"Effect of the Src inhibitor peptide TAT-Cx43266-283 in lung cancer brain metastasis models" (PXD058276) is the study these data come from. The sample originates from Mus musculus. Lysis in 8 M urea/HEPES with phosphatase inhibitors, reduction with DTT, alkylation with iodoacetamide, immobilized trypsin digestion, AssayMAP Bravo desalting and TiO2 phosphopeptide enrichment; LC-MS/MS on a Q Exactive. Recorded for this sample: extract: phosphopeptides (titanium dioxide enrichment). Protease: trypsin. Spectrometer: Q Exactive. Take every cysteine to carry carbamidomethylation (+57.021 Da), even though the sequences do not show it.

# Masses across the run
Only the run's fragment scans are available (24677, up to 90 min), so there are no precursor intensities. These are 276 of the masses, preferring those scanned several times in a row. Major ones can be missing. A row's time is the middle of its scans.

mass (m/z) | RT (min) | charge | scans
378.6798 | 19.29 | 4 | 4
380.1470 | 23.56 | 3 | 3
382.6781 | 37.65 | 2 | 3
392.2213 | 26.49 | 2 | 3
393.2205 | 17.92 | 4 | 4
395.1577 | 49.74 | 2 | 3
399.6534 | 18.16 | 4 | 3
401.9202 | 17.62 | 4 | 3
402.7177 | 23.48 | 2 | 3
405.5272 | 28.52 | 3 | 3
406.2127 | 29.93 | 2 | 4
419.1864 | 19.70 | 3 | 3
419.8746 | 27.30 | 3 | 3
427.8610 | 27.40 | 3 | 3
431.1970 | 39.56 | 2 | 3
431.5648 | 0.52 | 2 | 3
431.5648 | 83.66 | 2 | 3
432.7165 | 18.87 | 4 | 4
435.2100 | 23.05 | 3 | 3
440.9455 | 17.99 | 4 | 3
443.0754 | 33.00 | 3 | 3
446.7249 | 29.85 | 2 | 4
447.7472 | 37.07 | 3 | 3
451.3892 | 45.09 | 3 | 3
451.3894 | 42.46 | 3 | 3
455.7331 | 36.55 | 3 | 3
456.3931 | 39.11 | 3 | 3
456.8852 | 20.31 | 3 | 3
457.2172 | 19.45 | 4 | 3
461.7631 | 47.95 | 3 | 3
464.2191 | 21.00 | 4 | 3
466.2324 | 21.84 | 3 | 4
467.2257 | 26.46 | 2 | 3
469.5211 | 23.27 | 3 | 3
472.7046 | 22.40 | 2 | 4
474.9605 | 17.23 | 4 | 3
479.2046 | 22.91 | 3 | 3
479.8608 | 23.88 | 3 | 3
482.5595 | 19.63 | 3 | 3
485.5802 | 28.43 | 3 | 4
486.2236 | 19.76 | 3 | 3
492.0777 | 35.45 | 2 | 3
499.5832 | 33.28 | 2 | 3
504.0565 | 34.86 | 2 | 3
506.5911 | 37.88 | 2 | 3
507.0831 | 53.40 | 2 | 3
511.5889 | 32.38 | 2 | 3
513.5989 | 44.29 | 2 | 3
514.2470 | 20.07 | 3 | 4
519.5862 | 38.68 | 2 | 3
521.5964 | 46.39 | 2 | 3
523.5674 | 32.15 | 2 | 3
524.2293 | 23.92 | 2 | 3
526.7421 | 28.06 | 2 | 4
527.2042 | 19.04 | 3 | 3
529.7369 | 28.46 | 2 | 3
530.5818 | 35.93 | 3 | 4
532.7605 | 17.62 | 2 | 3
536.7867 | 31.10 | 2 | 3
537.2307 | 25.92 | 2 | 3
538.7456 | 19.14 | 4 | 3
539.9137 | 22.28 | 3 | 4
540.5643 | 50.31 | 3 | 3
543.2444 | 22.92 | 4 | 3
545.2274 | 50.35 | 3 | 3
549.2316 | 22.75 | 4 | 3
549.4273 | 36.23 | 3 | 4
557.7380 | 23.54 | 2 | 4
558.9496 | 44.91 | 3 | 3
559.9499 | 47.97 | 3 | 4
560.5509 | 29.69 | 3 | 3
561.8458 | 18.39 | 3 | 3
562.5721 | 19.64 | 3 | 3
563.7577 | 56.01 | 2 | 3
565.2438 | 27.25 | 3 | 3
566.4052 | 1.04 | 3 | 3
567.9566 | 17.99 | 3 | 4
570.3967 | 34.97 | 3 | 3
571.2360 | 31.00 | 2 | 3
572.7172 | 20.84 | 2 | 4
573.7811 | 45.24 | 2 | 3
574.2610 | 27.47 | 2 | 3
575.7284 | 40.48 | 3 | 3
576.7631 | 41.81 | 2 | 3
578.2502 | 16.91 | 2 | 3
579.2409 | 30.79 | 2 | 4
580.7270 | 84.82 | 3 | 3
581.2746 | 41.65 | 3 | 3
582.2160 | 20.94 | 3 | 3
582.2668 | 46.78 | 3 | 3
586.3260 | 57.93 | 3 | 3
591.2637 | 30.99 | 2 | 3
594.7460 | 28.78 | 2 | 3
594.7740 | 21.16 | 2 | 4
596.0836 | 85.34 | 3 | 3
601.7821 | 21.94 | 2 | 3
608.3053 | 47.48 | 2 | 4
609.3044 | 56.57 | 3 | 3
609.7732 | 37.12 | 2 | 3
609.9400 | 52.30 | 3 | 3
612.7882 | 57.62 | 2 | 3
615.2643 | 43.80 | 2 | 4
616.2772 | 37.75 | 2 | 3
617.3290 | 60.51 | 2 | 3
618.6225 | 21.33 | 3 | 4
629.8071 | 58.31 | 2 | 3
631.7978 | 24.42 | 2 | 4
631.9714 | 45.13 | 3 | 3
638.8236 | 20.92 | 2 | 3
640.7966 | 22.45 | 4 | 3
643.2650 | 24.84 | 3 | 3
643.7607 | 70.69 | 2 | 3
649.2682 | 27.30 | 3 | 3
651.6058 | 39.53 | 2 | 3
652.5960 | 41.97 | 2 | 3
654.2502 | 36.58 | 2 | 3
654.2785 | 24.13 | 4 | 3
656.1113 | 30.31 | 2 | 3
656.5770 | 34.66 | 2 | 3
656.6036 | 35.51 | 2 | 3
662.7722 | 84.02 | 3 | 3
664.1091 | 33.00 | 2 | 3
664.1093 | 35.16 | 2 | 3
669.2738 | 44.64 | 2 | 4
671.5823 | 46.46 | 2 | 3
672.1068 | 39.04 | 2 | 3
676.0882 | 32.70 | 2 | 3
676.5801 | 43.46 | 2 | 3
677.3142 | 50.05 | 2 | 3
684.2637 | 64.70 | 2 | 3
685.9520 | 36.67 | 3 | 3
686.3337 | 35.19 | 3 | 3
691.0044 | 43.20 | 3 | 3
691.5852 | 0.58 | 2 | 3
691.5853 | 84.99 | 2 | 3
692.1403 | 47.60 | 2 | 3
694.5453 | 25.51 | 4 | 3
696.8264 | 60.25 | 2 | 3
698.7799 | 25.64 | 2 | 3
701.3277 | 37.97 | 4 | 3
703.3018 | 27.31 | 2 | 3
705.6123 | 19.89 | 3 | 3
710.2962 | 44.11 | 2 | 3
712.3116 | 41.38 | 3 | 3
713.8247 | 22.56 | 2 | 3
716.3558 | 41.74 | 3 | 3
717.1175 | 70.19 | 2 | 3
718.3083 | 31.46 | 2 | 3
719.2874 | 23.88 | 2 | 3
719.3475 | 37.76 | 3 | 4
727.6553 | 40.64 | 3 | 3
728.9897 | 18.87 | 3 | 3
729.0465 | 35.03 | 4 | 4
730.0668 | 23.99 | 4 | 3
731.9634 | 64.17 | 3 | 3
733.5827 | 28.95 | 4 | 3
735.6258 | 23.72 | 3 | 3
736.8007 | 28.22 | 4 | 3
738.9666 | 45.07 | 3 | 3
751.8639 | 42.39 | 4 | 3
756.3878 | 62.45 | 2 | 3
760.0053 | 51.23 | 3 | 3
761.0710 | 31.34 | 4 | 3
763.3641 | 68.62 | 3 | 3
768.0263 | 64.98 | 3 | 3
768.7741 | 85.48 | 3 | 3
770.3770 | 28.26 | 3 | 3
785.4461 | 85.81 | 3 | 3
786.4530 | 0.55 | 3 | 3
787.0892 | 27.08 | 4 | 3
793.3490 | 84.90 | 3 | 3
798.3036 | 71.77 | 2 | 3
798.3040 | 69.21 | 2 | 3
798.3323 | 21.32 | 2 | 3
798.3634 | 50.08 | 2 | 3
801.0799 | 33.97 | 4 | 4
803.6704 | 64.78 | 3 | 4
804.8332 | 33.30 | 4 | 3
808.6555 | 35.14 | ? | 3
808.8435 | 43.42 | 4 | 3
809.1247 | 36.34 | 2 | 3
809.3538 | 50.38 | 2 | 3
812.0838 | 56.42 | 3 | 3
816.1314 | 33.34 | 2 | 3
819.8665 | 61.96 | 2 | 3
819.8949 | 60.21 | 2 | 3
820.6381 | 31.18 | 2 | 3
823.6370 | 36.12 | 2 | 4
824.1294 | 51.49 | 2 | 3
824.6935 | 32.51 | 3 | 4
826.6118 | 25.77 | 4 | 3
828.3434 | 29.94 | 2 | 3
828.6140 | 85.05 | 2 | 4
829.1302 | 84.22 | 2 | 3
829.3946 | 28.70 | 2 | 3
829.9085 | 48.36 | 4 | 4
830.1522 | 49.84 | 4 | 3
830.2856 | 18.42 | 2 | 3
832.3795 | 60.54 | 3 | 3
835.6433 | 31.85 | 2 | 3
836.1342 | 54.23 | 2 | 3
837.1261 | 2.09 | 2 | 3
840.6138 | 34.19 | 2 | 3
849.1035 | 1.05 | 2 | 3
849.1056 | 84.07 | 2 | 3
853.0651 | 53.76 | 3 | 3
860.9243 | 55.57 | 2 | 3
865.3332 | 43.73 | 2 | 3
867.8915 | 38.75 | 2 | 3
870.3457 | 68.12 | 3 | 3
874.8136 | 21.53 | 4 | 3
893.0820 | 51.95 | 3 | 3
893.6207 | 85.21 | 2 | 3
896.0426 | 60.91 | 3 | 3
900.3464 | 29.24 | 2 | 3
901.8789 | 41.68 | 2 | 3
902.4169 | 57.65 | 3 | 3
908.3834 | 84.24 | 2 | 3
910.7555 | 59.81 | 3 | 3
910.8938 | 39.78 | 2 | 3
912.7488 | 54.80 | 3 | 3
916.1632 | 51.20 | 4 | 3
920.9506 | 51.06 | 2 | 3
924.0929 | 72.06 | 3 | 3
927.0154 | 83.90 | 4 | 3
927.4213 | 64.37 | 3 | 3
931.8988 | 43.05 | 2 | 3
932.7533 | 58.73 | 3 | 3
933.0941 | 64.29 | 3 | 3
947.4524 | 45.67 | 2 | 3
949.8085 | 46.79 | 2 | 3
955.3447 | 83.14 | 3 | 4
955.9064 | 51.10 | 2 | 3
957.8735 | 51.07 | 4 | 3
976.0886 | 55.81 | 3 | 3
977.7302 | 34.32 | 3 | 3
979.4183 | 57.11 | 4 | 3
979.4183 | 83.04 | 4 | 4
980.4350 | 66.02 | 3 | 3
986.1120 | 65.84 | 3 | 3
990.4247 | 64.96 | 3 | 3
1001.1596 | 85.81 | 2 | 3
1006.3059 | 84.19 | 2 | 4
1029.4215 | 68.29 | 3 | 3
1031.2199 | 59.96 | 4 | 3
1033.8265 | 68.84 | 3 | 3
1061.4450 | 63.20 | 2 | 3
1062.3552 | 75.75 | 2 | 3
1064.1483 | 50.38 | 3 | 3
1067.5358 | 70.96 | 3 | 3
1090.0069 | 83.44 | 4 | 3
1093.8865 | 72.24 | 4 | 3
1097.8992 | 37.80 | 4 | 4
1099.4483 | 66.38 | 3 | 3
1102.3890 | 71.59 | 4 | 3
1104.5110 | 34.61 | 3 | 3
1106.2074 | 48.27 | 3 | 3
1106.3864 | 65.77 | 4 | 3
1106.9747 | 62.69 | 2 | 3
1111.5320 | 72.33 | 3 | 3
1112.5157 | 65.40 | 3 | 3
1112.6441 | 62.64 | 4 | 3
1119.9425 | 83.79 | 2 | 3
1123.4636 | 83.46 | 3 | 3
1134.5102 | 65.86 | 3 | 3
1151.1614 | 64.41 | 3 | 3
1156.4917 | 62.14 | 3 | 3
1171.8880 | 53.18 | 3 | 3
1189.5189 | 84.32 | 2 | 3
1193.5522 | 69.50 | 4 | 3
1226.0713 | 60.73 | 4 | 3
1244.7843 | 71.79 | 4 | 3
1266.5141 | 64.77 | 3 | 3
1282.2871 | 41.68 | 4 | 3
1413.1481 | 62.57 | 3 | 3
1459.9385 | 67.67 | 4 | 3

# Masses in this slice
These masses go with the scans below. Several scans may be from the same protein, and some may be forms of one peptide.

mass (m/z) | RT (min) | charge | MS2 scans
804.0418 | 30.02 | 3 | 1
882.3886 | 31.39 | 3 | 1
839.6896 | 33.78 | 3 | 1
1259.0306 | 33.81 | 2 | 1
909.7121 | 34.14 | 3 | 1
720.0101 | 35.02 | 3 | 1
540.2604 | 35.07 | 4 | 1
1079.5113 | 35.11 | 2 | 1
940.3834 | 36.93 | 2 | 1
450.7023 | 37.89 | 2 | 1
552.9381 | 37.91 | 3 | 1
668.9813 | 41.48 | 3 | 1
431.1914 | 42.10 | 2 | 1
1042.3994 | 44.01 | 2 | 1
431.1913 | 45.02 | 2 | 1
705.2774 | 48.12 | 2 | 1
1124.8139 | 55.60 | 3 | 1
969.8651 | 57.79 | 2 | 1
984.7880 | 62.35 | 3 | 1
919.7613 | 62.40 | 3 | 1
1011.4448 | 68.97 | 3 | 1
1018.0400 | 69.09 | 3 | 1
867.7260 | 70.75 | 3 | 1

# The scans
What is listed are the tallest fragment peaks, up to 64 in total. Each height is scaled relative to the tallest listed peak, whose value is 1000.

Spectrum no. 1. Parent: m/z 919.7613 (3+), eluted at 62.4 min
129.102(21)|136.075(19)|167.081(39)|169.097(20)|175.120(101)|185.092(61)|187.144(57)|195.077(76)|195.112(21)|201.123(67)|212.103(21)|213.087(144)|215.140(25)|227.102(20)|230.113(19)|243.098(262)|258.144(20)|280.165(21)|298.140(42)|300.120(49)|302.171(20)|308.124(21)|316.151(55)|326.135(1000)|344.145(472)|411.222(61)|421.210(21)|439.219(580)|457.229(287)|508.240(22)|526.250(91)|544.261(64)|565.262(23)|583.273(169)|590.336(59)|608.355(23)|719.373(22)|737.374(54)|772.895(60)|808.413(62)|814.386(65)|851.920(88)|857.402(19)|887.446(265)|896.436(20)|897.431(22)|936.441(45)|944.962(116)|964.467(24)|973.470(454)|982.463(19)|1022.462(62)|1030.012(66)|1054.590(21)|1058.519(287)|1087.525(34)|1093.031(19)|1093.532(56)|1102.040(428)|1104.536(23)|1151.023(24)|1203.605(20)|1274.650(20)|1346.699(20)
Annotated peaks: 175.12 y1 +R; 590.34 y5; 719.37 y6 +E; 857.40 y18++; 936.44 y20++ +AS; 1022.46 y22++ +GD; 1151.02 y25++ +SGL; 243.10 b2 +[+42.0106]-AE; 344.15 b3 +T; 457.23 b4 +L; 544.26 b5 +S; 1104.54 y11-H3PO4; 1203.61 y12-H3PO4; 1274.65 y13-H3PO4; 737.37 y16-H3PO4++; 772.90 y17-H3PO4++; 808.41 y18-H3PO4++; 851.92 y19-H3PO4++; 887.45 y20-H3PO4++; 944.96 y21-H3PO4++; 973.47 y22-H3PO4++; 1030.01 y23-H3PO4++; 1058.52 y24-H3PO4++; 1102.04 y25-H3PO4++; 326.14 b3-H2O; 439.22 b4-H2O; 526.25 b5-H2O; 583.27 b6-H2O; 316.15 a3; 187.14 int TL-CO; 201.12 int LS; 212.10 int ASA-H2O; 215.14 int TL; 230.11 int ASA; 258.14 int LSG; 302.17 int TLS
Best hit: [+42.0106]-AETLSGLGDASAAGAAAVSSAAS[+79.9663]ETGTRR
Certainty: strong
Other possibilities: none close
From: Scaffold attachment factor B1 (Safb, D3YXK2)

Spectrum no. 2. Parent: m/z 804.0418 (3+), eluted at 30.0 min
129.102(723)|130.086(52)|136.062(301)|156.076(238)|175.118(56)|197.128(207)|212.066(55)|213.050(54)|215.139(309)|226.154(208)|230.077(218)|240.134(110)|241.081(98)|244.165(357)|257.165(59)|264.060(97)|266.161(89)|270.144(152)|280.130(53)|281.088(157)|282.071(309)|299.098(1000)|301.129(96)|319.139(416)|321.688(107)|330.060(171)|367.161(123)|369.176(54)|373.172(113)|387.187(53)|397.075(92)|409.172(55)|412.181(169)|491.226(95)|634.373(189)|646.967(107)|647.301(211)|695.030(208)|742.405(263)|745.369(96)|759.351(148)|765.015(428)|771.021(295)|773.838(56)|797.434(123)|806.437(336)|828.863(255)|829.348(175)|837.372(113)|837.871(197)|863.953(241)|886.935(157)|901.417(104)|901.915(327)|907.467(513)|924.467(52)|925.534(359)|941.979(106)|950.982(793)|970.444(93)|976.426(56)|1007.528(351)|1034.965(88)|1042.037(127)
Annotated peaks: 634.37 y5; 925.53 y8 +PPP; 742.41 y13++; 806.44 y14++ +Q; 863.95 y15++ +D; 907.47 y16++ +S; 950.98 y17++ +S; 1007.53 y18++ +L; 230.08 b2 +ND; 397.08 b3 +S[+79.9663]; 129.10 y1-H2O; 130.09 y1-NH3; 266.16 y2-H2O; 797.43 y14-H2O++; 941.98 y17-H2O++; 1042.04 y19-H3PO4++; 212.07 b2-H2O; 213.05 b2-NH3; 299.10 b3-H3PO4; 412.18 b4-H3PO4; 281.09 int S[+79.9663]L
Best hit: NDS[+79.9663]LSSDQSESVRPPPPRPHK
Certainty: strong
Other possibilities: none close
From: Regulating synaptic membrane exocytosis protein 2 (Rims2, Q9EQZ7)

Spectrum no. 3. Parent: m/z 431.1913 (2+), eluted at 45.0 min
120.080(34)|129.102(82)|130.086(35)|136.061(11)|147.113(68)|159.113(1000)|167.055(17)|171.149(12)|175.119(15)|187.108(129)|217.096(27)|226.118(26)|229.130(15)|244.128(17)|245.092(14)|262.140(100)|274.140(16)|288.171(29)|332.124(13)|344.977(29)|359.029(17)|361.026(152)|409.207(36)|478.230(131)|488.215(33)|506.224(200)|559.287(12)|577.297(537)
Annotated peaks: 147.11 y1 +K; 262.14 y2 +D; 409.21 y3 +F; 187.11 b2 +SV; 129.10 y1-H2O; 130.09 y1-NH3; 244.13 y2-H2O; 478.23 y4-H3PO4; 577.30 y5-H3PO4; 159.11 a2; 120.08 imm. F
Best hit: SVVS[+79.9663]FDK
Certainty: very strong
Other possibilities: none close
From: Scaffold attachment factor B1 (Safb, D3YXK2)

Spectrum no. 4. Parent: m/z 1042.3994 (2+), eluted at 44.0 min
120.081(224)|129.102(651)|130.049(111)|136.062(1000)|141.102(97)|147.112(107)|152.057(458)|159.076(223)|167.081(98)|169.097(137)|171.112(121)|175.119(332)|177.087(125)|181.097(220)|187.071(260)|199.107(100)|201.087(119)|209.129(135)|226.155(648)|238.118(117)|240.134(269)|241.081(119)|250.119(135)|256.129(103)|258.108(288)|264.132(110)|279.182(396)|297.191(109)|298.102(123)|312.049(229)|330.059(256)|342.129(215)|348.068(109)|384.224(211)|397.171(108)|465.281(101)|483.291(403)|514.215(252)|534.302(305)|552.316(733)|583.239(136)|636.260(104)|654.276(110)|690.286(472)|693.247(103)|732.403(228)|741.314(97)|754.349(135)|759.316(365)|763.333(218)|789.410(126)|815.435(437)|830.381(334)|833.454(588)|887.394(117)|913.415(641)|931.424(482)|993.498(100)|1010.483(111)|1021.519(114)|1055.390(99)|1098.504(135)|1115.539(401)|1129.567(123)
Annotated peaks: no assignments
Best hit: no confident match

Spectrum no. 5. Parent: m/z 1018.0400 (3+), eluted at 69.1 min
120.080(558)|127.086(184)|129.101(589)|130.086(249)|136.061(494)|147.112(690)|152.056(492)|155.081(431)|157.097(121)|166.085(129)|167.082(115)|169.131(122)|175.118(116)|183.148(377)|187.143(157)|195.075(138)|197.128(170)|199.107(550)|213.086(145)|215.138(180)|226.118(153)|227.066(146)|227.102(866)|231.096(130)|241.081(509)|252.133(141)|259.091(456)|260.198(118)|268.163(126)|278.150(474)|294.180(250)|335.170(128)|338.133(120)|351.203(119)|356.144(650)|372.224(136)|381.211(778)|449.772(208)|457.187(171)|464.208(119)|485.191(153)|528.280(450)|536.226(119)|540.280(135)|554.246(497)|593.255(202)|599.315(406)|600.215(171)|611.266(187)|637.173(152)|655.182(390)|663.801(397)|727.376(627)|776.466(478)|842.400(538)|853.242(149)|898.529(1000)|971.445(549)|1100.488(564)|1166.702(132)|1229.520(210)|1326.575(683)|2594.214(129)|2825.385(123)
Annotated peaks: 147.11 y1 +K; 294.18 y2 +F; 381.21 y3 +S; 528.28 y4 +F; 599.32 y5 +A; 727.38 y7 +GA; 842.40 y8 +D; 971.45 y9 +E; 1100.49 y10 +E; 1229.52 y11 +E; 1326.58 y12 +P; 663.80 y12++; 227.07 b2 +[-17.0265]-QD; 129.10 y1-H2O; 130.09 y1-NH3; 655.18 b6-H3PO4; 252.13 int GPP; 338.13 int EEP-H2O; 356.14 int EEP; 554.25 int PPTEE; 600.22 int PEEED; 120.08 imm. F
Best hit: [-17.0265]-QDEDS[+79.9663]DSEM[+15.9949]GPPTEEPEEEDGAAFSFK
Certainty: moderate
Other possibilities: [-17.0265]-QDEDSDS[+79.9663]EM[+15.9949]GPPTEEPEEEDGAAFSFK (very weak)
Same sequence; the site is what is uncertain.
From: Matrix-remodeling-associated protein 7 (Mxra7, Q9CZH7)

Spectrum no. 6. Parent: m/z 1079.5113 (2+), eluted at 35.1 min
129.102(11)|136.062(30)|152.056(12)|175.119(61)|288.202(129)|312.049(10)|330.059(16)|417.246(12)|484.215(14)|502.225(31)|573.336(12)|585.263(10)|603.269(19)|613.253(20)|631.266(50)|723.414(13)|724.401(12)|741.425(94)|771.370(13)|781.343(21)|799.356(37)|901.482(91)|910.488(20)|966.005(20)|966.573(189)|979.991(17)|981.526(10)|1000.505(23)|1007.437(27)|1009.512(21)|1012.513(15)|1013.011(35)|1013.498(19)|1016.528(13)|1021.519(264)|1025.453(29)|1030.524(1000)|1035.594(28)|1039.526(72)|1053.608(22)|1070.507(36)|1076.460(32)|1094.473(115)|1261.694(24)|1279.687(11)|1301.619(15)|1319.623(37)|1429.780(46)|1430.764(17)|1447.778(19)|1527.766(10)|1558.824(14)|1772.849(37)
Annotated peaks: 175.12 y1 +R; 288.20 y2 +I; 417.25 y3 +E; 573.34 y5 +GV; 741.43 y7 +PA; 966.57 y9 +PK; 1527.77 y14; 502.23 b4; 631.27 b5 +E; 799.36 b7 +PA; 1025.45 b9 +PE; 723.41 y7-H2O; 724.40 y7-NH3; 1035.59 y10-H3PO4; 1261.69 y12-H3PO4; 1429.78 y14-H3PO4; 1558.82 y15-H3PO4; 901.48 y17-H3PO4++; 966.01 y18-H3PO4++; 484.22 b4-H2O; 613.25 b5-H2O; 781.34 b7-H2O; 1007.44 b9-H2O; 1094.47 b10-H3PO4; 1319.62 b12-H3PO4; 1772.85 b17-H3PO4; 603.27 a5; 1030.52 prec-H3PO4++; 1070.51 prec-H2O++
Best hit: EESREPAPES[+79.9663]PKPAGVEIR
Certainty: very strong
Other possibilities: none close
From: Dihydropyrimidinase-like 3 (Dpysl3, E9PWE8)

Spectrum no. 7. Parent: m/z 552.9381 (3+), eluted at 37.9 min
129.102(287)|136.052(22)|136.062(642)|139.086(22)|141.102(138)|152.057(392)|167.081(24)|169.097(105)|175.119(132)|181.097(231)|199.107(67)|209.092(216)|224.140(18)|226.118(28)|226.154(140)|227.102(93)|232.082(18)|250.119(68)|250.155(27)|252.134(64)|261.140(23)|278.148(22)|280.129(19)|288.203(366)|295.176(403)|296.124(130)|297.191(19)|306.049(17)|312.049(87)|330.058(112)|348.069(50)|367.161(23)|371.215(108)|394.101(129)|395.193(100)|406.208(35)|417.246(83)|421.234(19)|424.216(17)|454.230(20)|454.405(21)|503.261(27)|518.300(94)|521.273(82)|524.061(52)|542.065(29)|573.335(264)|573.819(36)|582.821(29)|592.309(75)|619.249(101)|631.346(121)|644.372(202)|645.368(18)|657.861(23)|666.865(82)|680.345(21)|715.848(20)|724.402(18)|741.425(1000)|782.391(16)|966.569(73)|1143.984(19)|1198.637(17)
Compared with scan 6, the neutral mass is about 501.22 Da lighter. Recurring here: that scan's y1, y2, y3, y5, y7 and y9.
Annotated peaks: 175.12 y1 +R; 288.20 y2 +I; 417.25 y3 +E; 573.34 y5 +GV; 644.37 y6 +A; 741.43 y7 +P; 371.22 y7++; 966.57 y9 +PK; 227.10 b2 +EP; 395.19 b4 +AP; 724.40 y7-NH3; 518.30 y10-H3PO4++; 582.82 y11-H3PO4++; 631.35 y12-H3PO4++; 666.87 y13-H3PO4++; 209.09 b2-H2O; 280.13 b3-H2O; 199.11 a2; 141.10 int PA-CO; 169.10 int PA; 226.12 int PAG; 226.15 int PK; 297.19 int KPA; 394.10 int PES[+79.9663]; 454.23 int PAGVE; 619.25 int PES[+79.9663]PK
Best hit: EPAPES[+79.9663]PKPAGVEIR
Certainty: very strong
Other possibilities: none close
From: Dihydropyrimidinase-like 3 (Dpysl3, E9PWE8)

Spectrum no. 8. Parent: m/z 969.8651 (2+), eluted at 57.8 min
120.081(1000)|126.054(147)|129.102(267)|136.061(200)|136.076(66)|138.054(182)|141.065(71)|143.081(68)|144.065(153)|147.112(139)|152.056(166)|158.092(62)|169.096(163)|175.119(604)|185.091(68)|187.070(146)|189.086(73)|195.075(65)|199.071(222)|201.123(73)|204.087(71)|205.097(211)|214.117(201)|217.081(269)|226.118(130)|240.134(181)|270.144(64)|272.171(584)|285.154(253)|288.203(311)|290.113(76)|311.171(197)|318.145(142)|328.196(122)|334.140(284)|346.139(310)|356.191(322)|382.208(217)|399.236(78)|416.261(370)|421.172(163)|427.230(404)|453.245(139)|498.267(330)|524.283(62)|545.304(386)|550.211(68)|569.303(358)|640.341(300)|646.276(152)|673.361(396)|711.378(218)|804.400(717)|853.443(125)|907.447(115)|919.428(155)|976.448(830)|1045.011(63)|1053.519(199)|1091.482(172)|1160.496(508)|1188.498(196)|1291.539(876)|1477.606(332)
Annotated peaks: 175.12 y1 +R; 288.20 y2 +L; 416.26 y3 +Q; 545.30 y4 +E; 673.36 y5 +Q; 804.40 y6 +M; 919.43 y7 +D; 976.45 y8 +G; 1091.48 y9 +D; 217.08 b2 +DT; 421.17 b4 +FG; 550.21 b5 +E; 158.09 y1-NH3; 399.24 y3-NH3; 1160.50 y10-H3PO4; 1291.54 y11-H3PO4; 646.28 y11-H3PO4++; 1477.61 y13-H3PO4; 199.07 b2-H2O; 346.14 b3-H2O; 189.09 a2; 187.07 int GE; 205.10 int FG; 334.14 int FGE; 120.08 imm. F
Best hit: DTFGEMS[+79.9663]DGDMQEQLR
Certainty: very strong
Other possibilities: none close
From: Matrix-remodeling-associated protein 7 (Mxra7, Q9CZH7)

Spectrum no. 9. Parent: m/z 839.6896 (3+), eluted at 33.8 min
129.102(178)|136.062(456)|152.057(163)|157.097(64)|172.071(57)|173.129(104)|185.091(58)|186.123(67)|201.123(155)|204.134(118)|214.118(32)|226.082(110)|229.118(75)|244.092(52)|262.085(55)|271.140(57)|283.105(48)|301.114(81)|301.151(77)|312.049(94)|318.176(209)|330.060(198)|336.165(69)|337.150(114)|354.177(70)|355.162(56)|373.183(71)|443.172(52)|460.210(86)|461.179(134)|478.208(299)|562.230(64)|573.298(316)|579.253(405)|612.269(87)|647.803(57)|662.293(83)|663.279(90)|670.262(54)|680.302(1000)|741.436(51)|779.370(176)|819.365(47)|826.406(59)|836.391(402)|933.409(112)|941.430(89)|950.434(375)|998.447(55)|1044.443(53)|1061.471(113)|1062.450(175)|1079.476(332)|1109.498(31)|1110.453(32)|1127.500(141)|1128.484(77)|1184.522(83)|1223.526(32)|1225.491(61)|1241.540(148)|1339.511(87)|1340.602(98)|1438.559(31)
Annotated peaks: 204.13 y2 +GK; 318.18 y3 +N; 478.21 y4 +C; 579.25 y5 +T; 680.30 y6 +T; 779.37 y7 +V; 836.39 y8 +G; 950.43 y9 +N; 1079.48 y10 +E; 201.12 b2 +LS; 573.30 b5 +SER; 1339.51 b13; 670.26 b13++; 129.10 y1-H2O; 186.12 y2-H2O; 301.15 y3-NH3; 461.18 y4-NH3; 562.23 y5-NH3; 662.29 y6-H2O; 663.28 y6-NH3; 819.37 y8-NH3; 933.41 y9-NH3; 1061.47 y10-H2O; 1062.45 y10-NH3; 826.41 b8-H3PO4; 941.43 b9-H3PO4; 998.45 b10-H3PO4; 1127.50 b11-H3PO4; 1184.52 b12-H3PO4; 1241.54 b13-H3PO4; 1340.60 b14-H3PO4; 173.13 a2; 157.10 int GV; 172.07 int NG; 185.09 int PS; 214.12 int GGV; 226.08 int EN-H2O; 229.12 int VE; 244.09 int EN; 262.09 int TC; 271.14 int NGV; 283.11 int ENG-H2O; 301.11 int ENG; 373.18 int SER
Best hit: LSSERPSS[+79.9663]DGEGGVENGVTTCNGK
Certainty: weak
Other possibilities: LSSERPS[+79.9663]SDGEGGVENGVTTCNGK (weak)
Same sequence; the site is what is uncertain.
From: Actin filament-associated protein 1 (Afap1, Q80YS6)

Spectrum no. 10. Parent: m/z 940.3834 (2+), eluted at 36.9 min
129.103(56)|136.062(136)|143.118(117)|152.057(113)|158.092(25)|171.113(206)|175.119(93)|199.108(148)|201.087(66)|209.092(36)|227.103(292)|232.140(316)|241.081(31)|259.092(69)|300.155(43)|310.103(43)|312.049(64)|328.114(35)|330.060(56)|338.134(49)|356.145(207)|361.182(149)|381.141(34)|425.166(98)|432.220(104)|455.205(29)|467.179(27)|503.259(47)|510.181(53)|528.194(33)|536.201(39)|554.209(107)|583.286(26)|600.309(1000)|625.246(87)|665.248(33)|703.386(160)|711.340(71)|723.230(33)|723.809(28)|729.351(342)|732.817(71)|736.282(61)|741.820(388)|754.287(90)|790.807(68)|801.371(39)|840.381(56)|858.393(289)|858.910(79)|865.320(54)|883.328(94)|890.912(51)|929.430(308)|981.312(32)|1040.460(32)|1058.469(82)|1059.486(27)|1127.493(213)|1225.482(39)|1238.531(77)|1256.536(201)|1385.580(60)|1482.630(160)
Annotated peaks: 175.12 y1 +R; 232.14 y2 +G; 361.18 y3 +E; 432.22 y4 +A; 503.26 y5 +A; 600.31 y6 +P; 729.35 y7 +E; 858.39 y8 +E; 929.43 y9 +A; 1058.47 y10 +E; 1225.48 y11 +S[+79.9663]; 790.81 y14++ +PEE; 171.11 b2 +VA; 300.16 b3 +E; 158.09 y1-NH3; 583.29 y6-NH3; 711.34 y7-H2O; 840.38 y8-H2O; 1040.46 y10-H2O; 1127.49 y11-H3PO4; 1256.54 y12-H3PO4; 1385.58 y13-H3PO4; 1482.63 y14-H3PO4; 741.82 y14-H3PO4++; 143.12 a2; 199.11 int EP-CO; 201.09 int AE; 209.09 int EP-H2O; 227.10 int EP; 241.08 int EE-H2O; 259.09 int EE; 338.13 int EPE-H2O; 356.15 int EPE
Best hit: VAEPEES[+79.9663]EAEEPAAEGR
Certainty: very strong
Other possibilities: none close
From: Matrix-remodeling-associated protein 7 (Mxra7, Q9CZH7)

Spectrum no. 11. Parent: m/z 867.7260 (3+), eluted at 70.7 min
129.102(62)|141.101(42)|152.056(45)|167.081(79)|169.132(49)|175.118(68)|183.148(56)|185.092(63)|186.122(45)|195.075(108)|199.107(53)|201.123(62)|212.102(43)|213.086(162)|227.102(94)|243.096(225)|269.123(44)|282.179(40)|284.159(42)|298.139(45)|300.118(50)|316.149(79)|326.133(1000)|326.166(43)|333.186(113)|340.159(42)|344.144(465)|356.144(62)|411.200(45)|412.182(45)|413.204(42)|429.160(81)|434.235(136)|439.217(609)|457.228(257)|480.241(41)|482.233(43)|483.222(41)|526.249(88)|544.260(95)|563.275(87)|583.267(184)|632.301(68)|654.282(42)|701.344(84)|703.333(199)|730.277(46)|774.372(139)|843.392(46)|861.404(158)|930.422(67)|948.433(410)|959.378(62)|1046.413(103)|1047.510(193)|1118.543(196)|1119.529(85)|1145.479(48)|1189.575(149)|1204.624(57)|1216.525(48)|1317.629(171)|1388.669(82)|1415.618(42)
Compared with scan 1, the neutral mass is about 156.11 Da lighter. Shared peaks include scan 1's b2, b3, b4, b5 and y1. Moved by the same mass: scan 1's y5 to 434.24 (y4 here), y6 to 563.28 (y5 here).
Annotated peaks: 175.12 y1 +R; 333.19 y3 +GT; 434.24 y4 +T; 563.28 y5 +E; 730.28 y6 +S[+79.9663]; 959.38 y9 +SAA; 1046.41 y10 +S; 1145.48 y11 +V; 1216.53 y12 +A; 1415.62 y15 +GAA; 243.10 b2 +[+42.0106]-AE; 344.14 b3 +T; 457.23 b4 +L; 544.26 b5 +S; 632.30 y6-H3PO4; 703.33 y7-H3PO4; 774.37 y8-H3PO4; 861.40 y9-H3PO4; 948.43 y10-H3PO4; 1047.51 y11-H3PO4; 1118.54 y12-H3PO4; 1189.58 y13-H3PO4; 1317.63 y15-H3PO4; 1388.67 y16-H3PO4; 326.13 b3-H2O; 439.22 b4-H2O; 526.25 b5-H2O; 583.27 b6-H2O; 316.15 a3; 201.12 int LS
Best hit: [+42.0106]-AETLSGLGDASAAGAAAVSSAAS[+79.9663]ETGTR
Certainty: very strong
Other possibilities: none close
From: Scaffold attachment factor B1 (Safb, D3YXK2)

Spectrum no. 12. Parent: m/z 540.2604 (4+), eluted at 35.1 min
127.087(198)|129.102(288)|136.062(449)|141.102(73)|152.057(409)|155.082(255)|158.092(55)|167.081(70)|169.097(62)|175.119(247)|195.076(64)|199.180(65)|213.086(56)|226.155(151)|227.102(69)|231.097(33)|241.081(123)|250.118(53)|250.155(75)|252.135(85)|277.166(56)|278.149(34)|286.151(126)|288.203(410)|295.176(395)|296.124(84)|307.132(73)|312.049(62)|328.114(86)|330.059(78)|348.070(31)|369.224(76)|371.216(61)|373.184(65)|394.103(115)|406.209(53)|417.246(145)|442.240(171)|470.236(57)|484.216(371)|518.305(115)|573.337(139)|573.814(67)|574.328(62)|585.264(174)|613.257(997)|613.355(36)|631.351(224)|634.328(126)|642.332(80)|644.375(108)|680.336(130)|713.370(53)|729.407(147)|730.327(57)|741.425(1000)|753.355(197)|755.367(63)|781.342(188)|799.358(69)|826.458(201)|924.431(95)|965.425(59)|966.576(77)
Same neutral mass as scan 6, in a different charge state and at about the same time. Recurring here: that scan's b7, y1, y2, y3, y5, y7 and y9.
Annotated peaks: 175.12 y1 +R; 288.20 y2 +I; 417.25 y3 +E; 573.34 y5 +GV; 644.38 y6 +A; 741.43 y7 +P; 371.22 y7++; 966.58 y9 +PK; 680.34 y12++ +PES[+79.9663]; 799.36 b7; 158.09 y1-NH3; 518.31 y10-H3PO4++; 631.35 y12-H3PO4++; 241.08 b2-H2O; 328.11 b3-H2O; 484.22 b4-H2O; 613.26 b5-H2O; 307.13 b5-H2O++; 781.34 b7-H2O; 231.10 a2; 141.10 int PA-CO; 169.10 int PA; 226.16 int PK; 227.10 int EP; 286.15 int RE; 373.18 int ESR; 394.10 int PES[+79.9663]; 470.24 int SREP
Best hit: EESREPAPES[+79.9663]PKPAGVEIR
Certainty: very strong
Other possibilities: none close
From: Dihydropyrimidinase-like 3 (Dpysl3, E9PWE8)

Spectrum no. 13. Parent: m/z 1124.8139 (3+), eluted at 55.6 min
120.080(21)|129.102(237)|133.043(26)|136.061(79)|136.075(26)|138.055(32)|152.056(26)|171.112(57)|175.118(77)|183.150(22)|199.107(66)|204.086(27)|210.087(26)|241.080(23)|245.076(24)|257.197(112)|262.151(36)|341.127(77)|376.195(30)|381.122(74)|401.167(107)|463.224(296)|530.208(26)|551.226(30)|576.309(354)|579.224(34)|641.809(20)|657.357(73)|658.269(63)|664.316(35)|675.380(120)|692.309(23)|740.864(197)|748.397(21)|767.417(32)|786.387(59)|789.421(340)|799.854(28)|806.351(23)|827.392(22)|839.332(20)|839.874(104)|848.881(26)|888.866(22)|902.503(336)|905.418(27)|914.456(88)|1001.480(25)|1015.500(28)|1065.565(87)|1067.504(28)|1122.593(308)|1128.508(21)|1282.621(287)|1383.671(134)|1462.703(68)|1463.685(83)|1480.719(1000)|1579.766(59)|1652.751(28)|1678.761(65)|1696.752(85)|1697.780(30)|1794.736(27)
Annotated peaks: 175.12 y1 +R; 262.15 y2 +S; 376.20 y3 +N; 463.22 y4 +S; 576.31 y5 +L; 675.38 y6 +V; 789.42 y7 +N; 902.50 y8 +L; 1065.57 y9 +Y; 1122.59 y10 +G; 1282.62 y11 +C; 641.81 y11++; 1383.67 y12 +T; 1480.72 y13 +P; 740.86 y13++; 257.20 b2 +KK; 129.10 b2++; 657.36 b6; 914.46 b8 +EQ; 1015.50 b9 +T; 1462.70 y13-H2O; 1463.69 y13-NH3; 1794.74 b16-H3PO4; 171.11 int PT-CO; 199.11 int PT; 245.08 int DE; 381.12 int CGY; 401.17 int PSTD; 530.21 int PSTDE; 579.22 int PTCGY; 658.27 int PSTDEQ; 692.31 int PTCGYL; 133.04 imm. C(cam); 136.08 imm. Y
Best hit: KKPSTDEQTS[+79.9663]S[+79.9663]AEEDVPTCGYLNVLSNSR
Certainty: strong
Other possibilities: none close
From: Actin filament-associated protein 1 (Afap1, Q80YS6)

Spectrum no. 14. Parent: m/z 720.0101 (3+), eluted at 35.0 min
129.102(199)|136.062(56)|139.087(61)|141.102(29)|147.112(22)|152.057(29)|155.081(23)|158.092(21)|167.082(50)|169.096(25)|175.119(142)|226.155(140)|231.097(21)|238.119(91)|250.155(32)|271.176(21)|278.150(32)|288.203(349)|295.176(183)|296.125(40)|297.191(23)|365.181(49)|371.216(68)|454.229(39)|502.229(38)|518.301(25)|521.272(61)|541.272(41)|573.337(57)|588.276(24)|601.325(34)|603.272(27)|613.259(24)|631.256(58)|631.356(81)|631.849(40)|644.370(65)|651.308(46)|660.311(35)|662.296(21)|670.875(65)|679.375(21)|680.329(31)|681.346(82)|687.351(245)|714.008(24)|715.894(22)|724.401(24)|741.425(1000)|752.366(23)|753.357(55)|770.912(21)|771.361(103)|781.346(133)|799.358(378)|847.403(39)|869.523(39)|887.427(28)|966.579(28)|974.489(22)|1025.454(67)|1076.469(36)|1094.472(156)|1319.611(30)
Same neutral mass as scan 6, at another charge and at about the same time. Shared peaks include scan 6's b5, b7, b9, y1, y2, y5, y7 and y9.
Annotated peaks: 175.12 y1 +R; 288.20 y2 +I; 573.34 y5 +GVE; 644.37 y6 +A; 741.43 y7 +P; 371.22 y7++; 869.52 y8 +K; 966.58 y9 +P; 680.33 y12++ +PES[+79.9663]; 502.23 b4; 631.26 b5 +E; 799.36 b7 +PA; 1025.45 b9 +PE; 158.09 y1-NH3; 271.18 y2-NH3; 724.40 y7-NH3; 518.30 y10-H3PO4++; 631.36 y12-H3PO4++; 613.26 b5-H2O; 781.35 b7-H2O; 1094.47 b10-H3PO4; 1319.61 b12-H3PO4; 660.31 b12-H3PO4++; 231.10 a2; 603.27 a5; 771.36 a7; 687.35 prec-H3PO4+++; 714.01 prec-H2O+++; 141.10 int PA-CO; 169.10 int PA; 226.16 int PK; 297.19 int KPA; 454.23 int PAGVE
Best hit: EESREPAPES[+79.9663]PKPAGVEIR
Certainty: very strong
Other possibilities: none close
From: Dihydropyrimidinase-like 3 (Dpysl3, E9PWE8)

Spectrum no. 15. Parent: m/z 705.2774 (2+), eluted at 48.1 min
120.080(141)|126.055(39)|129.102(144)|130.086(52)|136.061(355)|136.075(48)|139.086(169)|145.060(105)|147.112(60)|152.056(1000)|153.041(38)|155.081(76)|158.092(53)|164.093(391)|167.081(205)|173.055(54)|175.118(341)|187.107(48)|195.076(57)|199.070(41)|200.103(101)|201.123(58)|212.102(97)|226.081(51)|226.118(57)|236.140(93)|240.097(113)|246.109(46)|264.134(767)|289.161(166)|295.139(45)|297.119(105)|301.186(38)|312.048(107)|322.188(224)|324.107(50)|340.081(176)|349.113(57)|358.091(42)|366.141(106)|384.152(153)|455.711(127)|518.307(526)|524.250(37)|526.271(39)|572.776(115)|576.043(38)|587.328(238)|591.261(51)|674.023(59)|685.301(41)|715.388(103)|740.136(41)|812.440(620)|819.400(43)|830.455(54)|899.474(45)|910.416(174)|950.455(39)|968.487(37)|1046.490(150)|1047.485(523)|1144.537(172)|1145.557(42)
Annotated peaks: 175.12 y1 +R; 322.19 y2 +F; 518.31 y4 +PV; 685.30 y5 +S[+79.9663]; 910.42 y7 +PQ; 455.71 y7++; 145.06 b2 +SG; 246.11 b3 +T; 158.09 y1-NH3; 587.33 y5-H3PO4; 715.39 y6-H3PO4; 812.44 y7-H3PO4; 899.47 y8-H3PO4; 120.08 imm. F
Best hit: SGTS[+79.9663]SPQS[+79.9663]PVFR
Certainty: moderate
Other possibilities: SGT[+79.9663]SSPQS[+79.9663]PVFR (very weak); SGTSS[+79.9663]PQS[+79.9663]PVFR (very weak)
Same sequence; the site is what is uncertain.
From: Actin filament-associated protein 1 (Afap1, Q80YS6)

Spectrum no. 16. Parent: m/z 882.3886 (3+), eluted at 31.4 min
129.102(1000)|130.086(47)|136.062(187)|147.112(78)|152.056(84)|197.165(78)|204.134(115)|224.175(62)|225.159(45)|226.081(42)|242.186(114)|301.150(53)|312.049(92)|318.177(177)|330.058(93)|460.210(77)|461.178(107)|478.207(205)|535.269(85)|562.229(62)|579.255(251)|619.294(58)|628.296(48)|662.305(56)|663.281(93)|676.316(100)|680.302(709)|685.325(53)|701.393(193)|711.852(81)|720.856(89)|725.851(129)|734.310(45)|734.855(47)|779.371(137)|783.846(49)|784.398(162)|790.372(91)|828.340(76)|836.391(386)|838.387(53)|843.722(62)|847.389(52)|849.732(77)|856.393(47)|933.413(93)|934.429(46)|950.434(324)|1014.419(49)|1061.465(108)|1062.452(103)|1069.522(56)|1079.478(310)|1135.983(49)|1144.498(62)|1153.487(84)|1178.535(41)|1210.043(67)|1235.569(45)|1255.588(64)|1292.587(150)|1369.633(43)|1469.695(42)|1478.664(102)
Annotated peaks: 147.11 y1 +K; 204.13 y2 +G; 318.18 y3 +N; 478.21 y4 +C; 579.26 y5 +T; 680.30 y6 +T; 779.37 y7 +V; 836.39 y8 +G; 950.43 y9 +N; 1079.48 y10 +E; 1178.54 y11 +V; 1235.57 y12 +G; 1292.59 y13 +G; 1478.66 y15 +GE; 242.19 b2 +KL; 701.39 b6; 734.31 b14++; 783.85 b15++ +V; 129.10 y1-H2O; 130.09 y1-NH3; 301.15 y3-NH3; 461.18 y4-NH3; 562.23 y5-NH3; 663.28 y6-NH3; 933.41 y9-NH3; 1061.47 y10-H2O; 1062.45 y10-NH3; 1210.04 y24-H3PO4++; 224.18 b2-H2O; 225.16 b2-NH3; 1069.52 b10-H3PO4; 535.27 b10-H3PO4++; 1255.59 b12-H3PO4; 628.30 b12-H3PO4++; 1369.63 b14-H3PO4; 685.33 b14-H3PO4++; 734.86 b15-H3PO4++; 856.39 b17-H3PO4++; 849.73 prec-H3PO4+++
Best hit: KLSSERPS[+79.9663]SDGEGGVENGVTTCNGK
Certainty: weak
Other possibilities: KLSSERPSS[+79.9663]DGEGGVENGVTTCNGK (weak)
Same sequence; the site is what is uncertain.
From: Actin filament-associated protein 1 (Afap1, Q80YS6)

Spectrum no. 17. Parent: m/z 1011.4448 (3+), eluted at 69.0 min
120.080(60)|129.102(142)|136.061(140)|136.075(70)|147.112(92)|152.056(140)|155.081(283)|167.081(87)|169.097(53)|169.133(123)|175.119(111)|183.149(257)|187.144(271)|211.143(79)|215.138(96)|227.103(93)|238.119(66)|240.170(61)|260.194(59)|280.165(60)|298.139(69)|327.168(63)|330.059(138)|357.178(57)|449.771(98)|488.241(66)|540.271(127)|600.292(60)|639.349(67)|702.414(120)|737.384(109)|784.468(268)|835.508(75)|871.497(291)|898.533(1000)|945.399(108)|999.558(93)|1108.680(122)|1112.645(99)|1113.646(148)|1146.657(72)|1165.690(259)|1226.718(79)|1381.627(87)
Annotated peaks: 147.11 y1 +K; 260.19 y2 +L; 702.41 y7; 898.53 y9 +PV; 449.77 y9++; 1108.68 y11 +PL; 1165.69 y12 +G; 215.14 b2 +TL; 129.10 y1-H2O; 639.35 y13-NH3++; 737.38 b7-H3PO4; 187.14 a2; 155.08 int GP; 183.15 int PI-CO; 211.14 int PI; 357.18 int LEN
Best hit: TLENS[+79.9663]PISSCDTS[+79.9663]DAEGPLPVNSAAVLK
Certainty: very weak
Other possibilities: TLENS[+79.9663]PISS[+79.9663]CDTSDAEGPLPVNSAAVLK (very weak); TLENS[+79.9663]PIS[+79.9663]SCDTSDAEGPLPVNSAAVLK (very weak); TLENS[+79.9663]PISSCDT[+79.9663]SDAEGPLPVNSAAVLK (very weak)
Same sequence; the site is what is uncertain.
From: Actin filament-associated protein 1 (Afap1, Q80YS6)

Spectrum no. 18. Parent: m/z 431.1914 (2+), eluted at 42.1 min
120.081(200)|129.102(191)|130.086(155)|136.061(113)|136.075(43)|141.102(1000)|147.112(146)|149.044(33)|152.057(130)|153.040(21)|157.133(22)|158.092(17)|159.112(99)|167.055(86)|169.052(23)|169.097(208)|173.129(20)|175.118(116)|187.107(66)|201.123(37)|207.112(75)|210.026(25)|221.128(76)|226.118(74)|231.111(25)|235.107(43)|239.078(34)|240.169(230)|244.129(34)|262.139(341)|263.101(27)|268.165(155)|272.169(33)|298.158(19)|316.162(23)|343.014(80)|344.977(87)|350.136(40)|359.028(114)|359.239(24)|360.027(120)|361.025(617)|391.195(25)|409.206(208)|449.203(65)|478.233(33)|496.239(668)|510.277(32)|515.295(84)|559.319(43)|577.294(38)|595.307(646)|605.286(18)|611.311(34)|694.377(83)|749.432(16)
Same precursor as scan 3, but 3 min earlier. A modification may sit on another residue here, which would move the fragments between the two sites. Recurring here: that scan's y1, y2 and y3.
Annotated peaks: 147.11 y1 +K; 262.14 y2 +D; 409.21 y3 +F; 496.24 y4 +S; 595.31 y5 +V; 298.16 y5++; 694.38 y6 +V; 129.10 y1-H2O; 130.09 y1-NH3; 244.13 y2-H2O; 391.20 y3-H2O; 478.23 y4-H2O; 577.29 y5-H2O; 169.10 b2-H3PO4; 268.17 b3-H3PO4; 239.08 a2; 159.11 int VS-CO; 187.11 int VS; 207.11 int SF-CO; 235.11 int SF; 263.10 int FD; 350.14 int SFD; 449.20 int VSFD; 120.08 imm. F
Best hit: S[+79.9663]VVSFDK
Certainty: very strong
Other possibilities: none close
From: Scaffold attachment factor B1 (Safb, D3YXK2)

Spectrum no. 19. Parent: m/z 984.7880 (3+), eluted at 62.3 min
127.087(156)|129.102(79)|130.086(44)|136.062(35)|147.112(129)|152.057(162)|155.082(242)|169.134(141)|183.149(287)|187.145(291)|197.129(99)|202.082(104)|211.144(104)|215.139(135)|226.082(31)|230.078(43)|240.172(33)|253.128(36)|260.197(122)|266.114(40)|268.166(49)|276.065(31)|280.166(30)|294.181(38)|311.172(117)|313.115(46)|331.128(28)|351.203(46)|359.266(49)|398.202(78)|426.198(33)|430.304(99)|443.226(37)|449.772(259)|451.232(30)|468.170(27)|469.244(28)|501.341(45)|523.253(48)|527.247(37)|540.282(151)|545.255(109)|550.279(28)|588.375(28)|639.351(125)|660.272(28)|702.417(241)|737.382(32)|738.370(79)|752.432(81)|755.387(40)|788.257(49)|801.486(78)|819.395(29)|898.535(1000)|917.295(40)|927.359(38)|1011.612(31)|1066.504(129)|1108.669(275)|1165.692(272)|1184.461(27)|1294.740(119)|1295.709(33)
Annotated peaks: 147.11 y1 +K; 260.20 y2 +L; 359.27 y3 +V; 430.30 y4 +A; 501.34 y5 +A; 588.38 y6 +S; 702.42 y7 +N; 801.49 y8 +V; 898.54 y9 +P; 449.77 y9++; 1011.61 y10 +L; 1108.67 y11 +P; 1165.69 y12 +G; 1294.74 y13 +E; 215.14 b2 +TL; 545.26 b5 +ENS; 755.39 b7 +PI; 129.10 y1-H2O; 130.09 y1-NH3; 639.35 y13-NH3++; 197.13 b2-H2O; 527.25 b5-H2O; 737.38 b7-H2O; 738.37 b7-NH3; 187.15 a2; 127.09 int GP-CO; 155.08 int GP; 183.15 int PI-CO; 202.08 int NS; 211.14 int PI; 268.17 int GPL; 276.07 int CD; 311.17 int PVN; 313.12 int ENS-H2O; 331.13 int ENS; 398.20 int PVNS; 469.24 int PVNSA; 540.28 int PVNSAA
Best hit: TLENSPISSCDTS[+79.9663]DAEGPLPVNSAAVLK
Certainty: very weak
Other possibilities: TLENSPISS[+79.9663]CDTSDAEGPLPVNSAAVLK (very weak); TLENSPIS[+79.9663]SCDTSDAEGPLPVNSAAVLK (very weak); TLENSPISSCDT[+79.9663]SDAEGPLPVNSAAVLK (very weak)
Same sequence; the site is what is uncertain.
From: Actin filament-associated protein 1 (Afap1, Q80YS6)

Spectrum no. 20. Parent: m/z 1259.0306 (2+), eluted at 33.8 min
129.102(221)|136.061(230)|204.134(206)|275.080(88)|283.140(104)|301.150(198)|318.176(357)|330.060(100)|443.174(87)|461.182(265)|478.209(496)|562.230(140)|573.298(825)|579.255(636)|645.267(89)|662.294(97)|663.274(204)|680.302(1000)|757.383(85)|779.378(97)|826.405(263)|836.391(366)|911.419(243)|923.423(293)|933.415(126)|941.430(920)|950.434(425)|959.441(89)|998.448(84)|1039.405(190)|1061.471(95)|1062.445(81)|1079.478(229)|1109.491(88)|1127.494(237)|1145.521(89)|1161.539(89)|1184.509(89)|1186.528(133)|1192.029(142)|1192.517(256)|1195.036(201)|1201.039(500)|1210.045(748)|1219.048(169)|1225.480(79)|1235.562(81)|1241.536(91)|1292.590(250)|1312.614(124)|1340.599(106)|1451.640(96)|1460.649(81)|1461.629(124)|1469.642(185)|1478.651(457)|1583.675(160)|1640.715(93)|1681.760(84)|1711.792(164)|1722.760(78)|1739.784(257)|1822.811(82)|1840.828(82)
Annotated peaks: 204.13 y2 +GK; 318.18 y3 +N; 478.21 y4 +C; 579.26 y5 +T; 680.30 y6 +T; 836.39 y8 +GV; 950.43 y9 +N; 1079.48 y10 +E; 1235.56 y12 +GV; 1292.59 y13 +G; 1478.65 y15 +GE; 573.30 b5; 757.38 b7 +PS; 1039.41 b9 +S[+79.9663]D; 1225.48 b11 +GE; 129.10 y1-H2O; 301.15 y3-NH3; 461.18 y4-NH3; 562.23 y5-NH3; 662.29 y6-H2O; 663.27 y6-NH3; 933.42 y9-NH3; 1061.47 y10-H2O; 1062.45 y10-NH3; 1460.65 y15-H2O; 1461.63 y15-NH3; 826.41 b8-H3PO4; 941.43 b9-H3PO4; 998.45 b10-H3PO4; 1127.49 b11-H3PO4; 1184.51 b12-H3PO4; 1241.54 b13-H3PO4; 1340.60 b14-H3PO4; 1469.64 b15-H3PO4; 1640.72 b17-H3PO4; 1739.78 b18-H3PO4; 1840.83 b19-H3PO4; 1210.05 prec-H3PO4++; 275.08 int CN
Best hit: LSSERPSS[+79.9663]DGEGGVENGVTTCNGK
Certainty: moderate
Other possibilities: LSSERPS[+79.9663]SDGEGGVENGVTTCNGK (very weak)
Same sequence; the site is what is uncertain.
From: Actin filament-associated protein 1 (Afap1, Q80YS6)

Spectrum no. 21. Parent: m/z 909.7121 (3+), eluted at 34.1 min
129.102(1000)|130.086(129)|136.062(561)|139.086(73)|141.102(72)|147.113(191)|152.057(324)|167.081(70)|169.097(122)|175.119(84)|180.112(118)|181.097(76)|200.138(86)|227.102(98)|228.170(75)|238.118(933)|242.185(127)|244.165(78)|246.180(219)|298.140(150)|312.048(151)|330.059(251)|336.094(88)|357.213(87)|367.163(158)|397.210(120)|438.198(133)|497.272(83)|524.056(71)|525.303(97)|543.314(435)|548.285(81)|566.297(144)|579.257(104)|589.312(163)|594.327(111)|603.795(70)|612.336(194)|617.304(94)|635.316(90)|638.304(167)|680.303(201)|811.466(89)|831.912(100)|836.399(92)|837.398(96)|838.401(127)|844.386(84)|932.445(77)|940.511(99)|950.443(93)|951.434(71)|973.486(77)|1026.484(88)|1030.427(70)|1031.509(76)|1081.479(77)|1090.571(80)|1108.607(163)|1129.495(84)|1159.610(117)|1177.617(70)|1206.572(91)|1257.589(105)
Annotated peaks: 147.11 y1 +K; 579.26 y5; 680.30 y6 +T; 836.40 y8 +GV; 950.44 y9 +N; 242.19 b2 +KL; 129.10 y1-H2O; 130.09 y1-NH3; 837.40 y8 isotope; 838.40 y8 2nd isotope
Best hit: KLS[+79.9663]S[+79.9663]ERPSSDGEGGVENGVTTCNGK isolated at M+2
Certainty: very weak
Other possibilities: KLS[+79.9663]SERPSS[+79.9663]DGEGGVENGVTTCNGK isolated at M+2 (very weak); KLSS[+79.9663]ERPSS[+79.9663]DGEGGVENGVTTCNGK isolated at M+2 (very weak); KLS[+79.9663]SERPS[+79.9663]SDGEGGVENGVTTCNGK isolated at M+2 (very weak)
Same sequence; the site is what is uncertain.
From: Actin filament-associated protein 1 (Afap1, Q80YS6), if the peptide is right

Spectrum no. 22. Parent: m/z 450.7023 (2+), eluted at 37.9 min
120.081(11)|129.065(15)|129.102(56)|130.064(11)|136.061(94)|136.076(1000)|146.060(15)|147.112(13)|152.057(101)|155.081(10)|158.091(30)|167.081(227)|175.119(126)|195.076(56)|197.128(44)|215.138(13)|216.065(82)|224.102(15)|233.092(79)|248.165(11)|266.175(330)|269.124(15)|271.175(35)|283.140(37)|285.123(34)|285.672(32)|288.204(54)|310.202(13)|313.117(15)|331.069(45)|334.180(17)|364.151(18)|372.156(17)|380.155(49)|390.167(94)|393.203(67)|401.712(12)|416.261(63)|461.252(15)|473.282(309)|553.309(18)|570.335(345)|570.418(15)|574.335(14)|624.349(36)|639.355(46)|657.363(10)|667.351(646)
Annotated peaks: 175.12 y1 +R; 288.20 y2 +L; 416.26 y3 +Q; 473.28 y4 +G; 570.34 y5 +P; 285.67 y5++; 331.07 b2 +YS[+79.9663]; 158.09 y1-NH3; 271.18 y2-NH3; 553.31 y5-NH3; 639.36 y6-H3PO4; 233.09 b2-H3PO4; 401.71 prec-H3PO4++; 155.08 int PG; 283.14 int PGQ; 136.08 imm. Y
Best hit: YS[+79.9663]PGQLR
Certainty: very strong
Other possibilities: none close
From: Matrix-remodeling-associated protein 7 (Mxra7, Q9CZH7)

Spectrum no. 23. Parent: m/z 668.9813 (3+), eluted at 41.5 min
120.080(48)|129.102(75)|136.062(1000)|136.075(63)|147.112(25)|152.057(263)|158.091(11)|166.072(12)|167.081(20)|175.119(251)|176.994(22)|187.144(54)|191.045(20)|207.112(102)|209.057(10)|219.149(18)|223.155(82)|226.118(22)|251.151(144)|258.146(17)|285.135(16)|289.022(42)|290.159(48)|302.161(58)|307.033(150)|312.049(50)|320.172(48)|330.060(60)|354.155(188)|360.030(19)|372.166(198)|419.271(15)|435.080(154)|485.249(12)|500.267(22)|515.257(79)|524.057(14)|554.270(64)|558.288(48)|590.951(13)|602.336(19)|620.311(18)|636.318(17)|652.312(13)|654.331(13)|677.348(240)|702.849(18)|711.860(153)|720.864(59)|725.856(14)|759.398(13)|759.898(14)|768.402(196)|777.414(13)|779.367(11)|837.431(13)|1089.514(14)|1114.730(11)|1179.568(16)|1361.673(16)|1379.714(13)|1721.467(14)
Annotated peaks: 175.12 y1 +R; 515.26 y4 +PQD; 500.27 y8++; 677.35 y11++ +PQE; 590.95 y14+++ +HLS[+79.9663]; 372.17 b3 +SFH; 485.25 b4 +L; 158.09 y1-NH3; 654.33 y5-NH3; 620.31 y10-NH3++; 711.86 y12-H3PO4++; 768.40 y13-H3PO4++; 354.16 b3-H2O; 554.27 b5-H3PO4; 207.11 a2; 636.32 prec-H3PO4+++; 120.08 imm. F
Best hit: SFHLS[+79.9663]PQEQSIRPQDR
Certainty: strong
Other possibilities: none close
From: Kinetochore-associated protein DSN1 homolog (Dsn1, Q9CYC5)

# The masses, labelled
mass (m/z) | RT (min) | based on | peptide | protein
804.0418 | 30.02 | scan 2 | NDS[+79.9663]LSSDQSESVRPPPPRPHK | Rims2
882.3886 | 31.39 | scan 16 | KLSSERPS[+79.9663]SDGEGGVENGVTTCNGK (site uncertain) | Afap1
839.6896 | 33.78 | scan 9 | LSSERPSS[+79.9663]DGEGGVENGVTTCNGK (site uncertain) | Afap1
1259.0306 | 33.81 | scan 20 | LSSERPSS[+79.9663]DGEGGVENGVTTCNGK (site uncertain) | Afap1
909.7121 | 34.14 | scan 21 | KLS[+79.9663]S[+79.9663]ERPSSDGEGGVENGVTTCNGK isolated at M+2 (only a guess) | Afap1, if the peptide is right
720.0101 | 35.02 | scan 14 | EESREPAPES[+79.9663]PKPAGVEIR | Dpysl3
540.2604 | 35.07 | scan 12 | EESREPAPES[+79.9663]PKPAGVEIR | Dpysl3
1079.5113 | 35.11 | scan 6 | EESREPAPES[+79.9663]PKPAGVEIR | Dpysl3
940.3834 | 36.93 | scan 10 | VAEPEES[+79.9663]EAEEPAAEGR | Mxra7
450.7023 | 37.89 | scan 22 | YS[+79.9663]PGQLR | Mxra7
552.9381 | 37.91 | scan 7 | EPAPES[+79.9663]PKPAGVEIR | Dpysl3
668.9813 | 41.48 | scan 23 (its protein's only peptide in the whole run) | SFHLS[+79.9663]PQEQSIRPQDR | Dsn1 (rests on one peptide)
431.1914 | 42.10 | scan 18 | S[+79.9663]VVSFDK | Safb
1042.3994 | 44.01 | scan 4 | no label | -
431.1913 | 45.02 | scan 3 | SVVS[+79.9663]FDK | Safb
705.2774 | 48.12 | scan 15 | SGTS[+79.9663]SPQS[+79.9663]PVFR (site uncertain) | Afap1
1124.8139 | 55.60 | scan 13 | KKPSTDEQTS[+79.9663]S[+79.9663]AEEDVPTCGYLNVLSNSR | Afap1
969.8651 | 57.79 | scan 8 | DTFGEMS[+79.9663]DGDMQEQLR | Mxra7
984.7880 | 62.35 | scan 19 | TLENSPISSCDTS[+79.9663]DAEGPLPVNSAAVLK (site uncertain) | Afap1
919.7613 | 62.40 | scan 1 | [+42.0106]-AETLSGLGDASAAGAAAVSSAAS[+79.9663]ETGTRR | Safb
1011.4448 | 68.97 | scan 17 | TLENS[+79.9663]PISSCDTS[+79.9663]DAEGPLPVNSAAVLK (site uncertain) | Afap1
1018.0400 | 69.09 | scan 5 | [-17.0265]-QDEDS[+79.9663]DSEM[+15.9949]GPPTEEPEEEDGAAFSFK (site uncertain) | Mxra7
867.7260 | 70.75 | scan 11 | [+42.0106]-AETLSGLGDASAAGAAAVSSAAS[+79.9663]ETGTR | Safb

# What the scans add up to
- Scans 1, 3, 11 and 18: 3 peptides of Scaffold attachment factor B1 (Safb, D3YXK2). These scans cover residues 2-30 and 623-629 of its 937 residues.
- Scans 5, 8, 10 and 22: 4 peptides of Matrix-remodeling-associated protein 7 (Mxra7, Q9CZH7). These scans cover residues 73-123 and 159-174 of its 178 residues.
- Scans 6, 7, 12 and 14: 2 peptides of Dihydropyrimidinase-like 3 (Dpysl3, E9PWE8). These scans cover residues 92-110 of its 683 residues.
- Scans 9, 13, 15, 16, 17, 19 and 20: 5 peptides of Actin filament-associated protein 1 (Afap1, Q80YS6). These scans cover residues 276-300, 334-362, 662-673 and 676-703 of its 731 residues. Scan 21 may belong here too.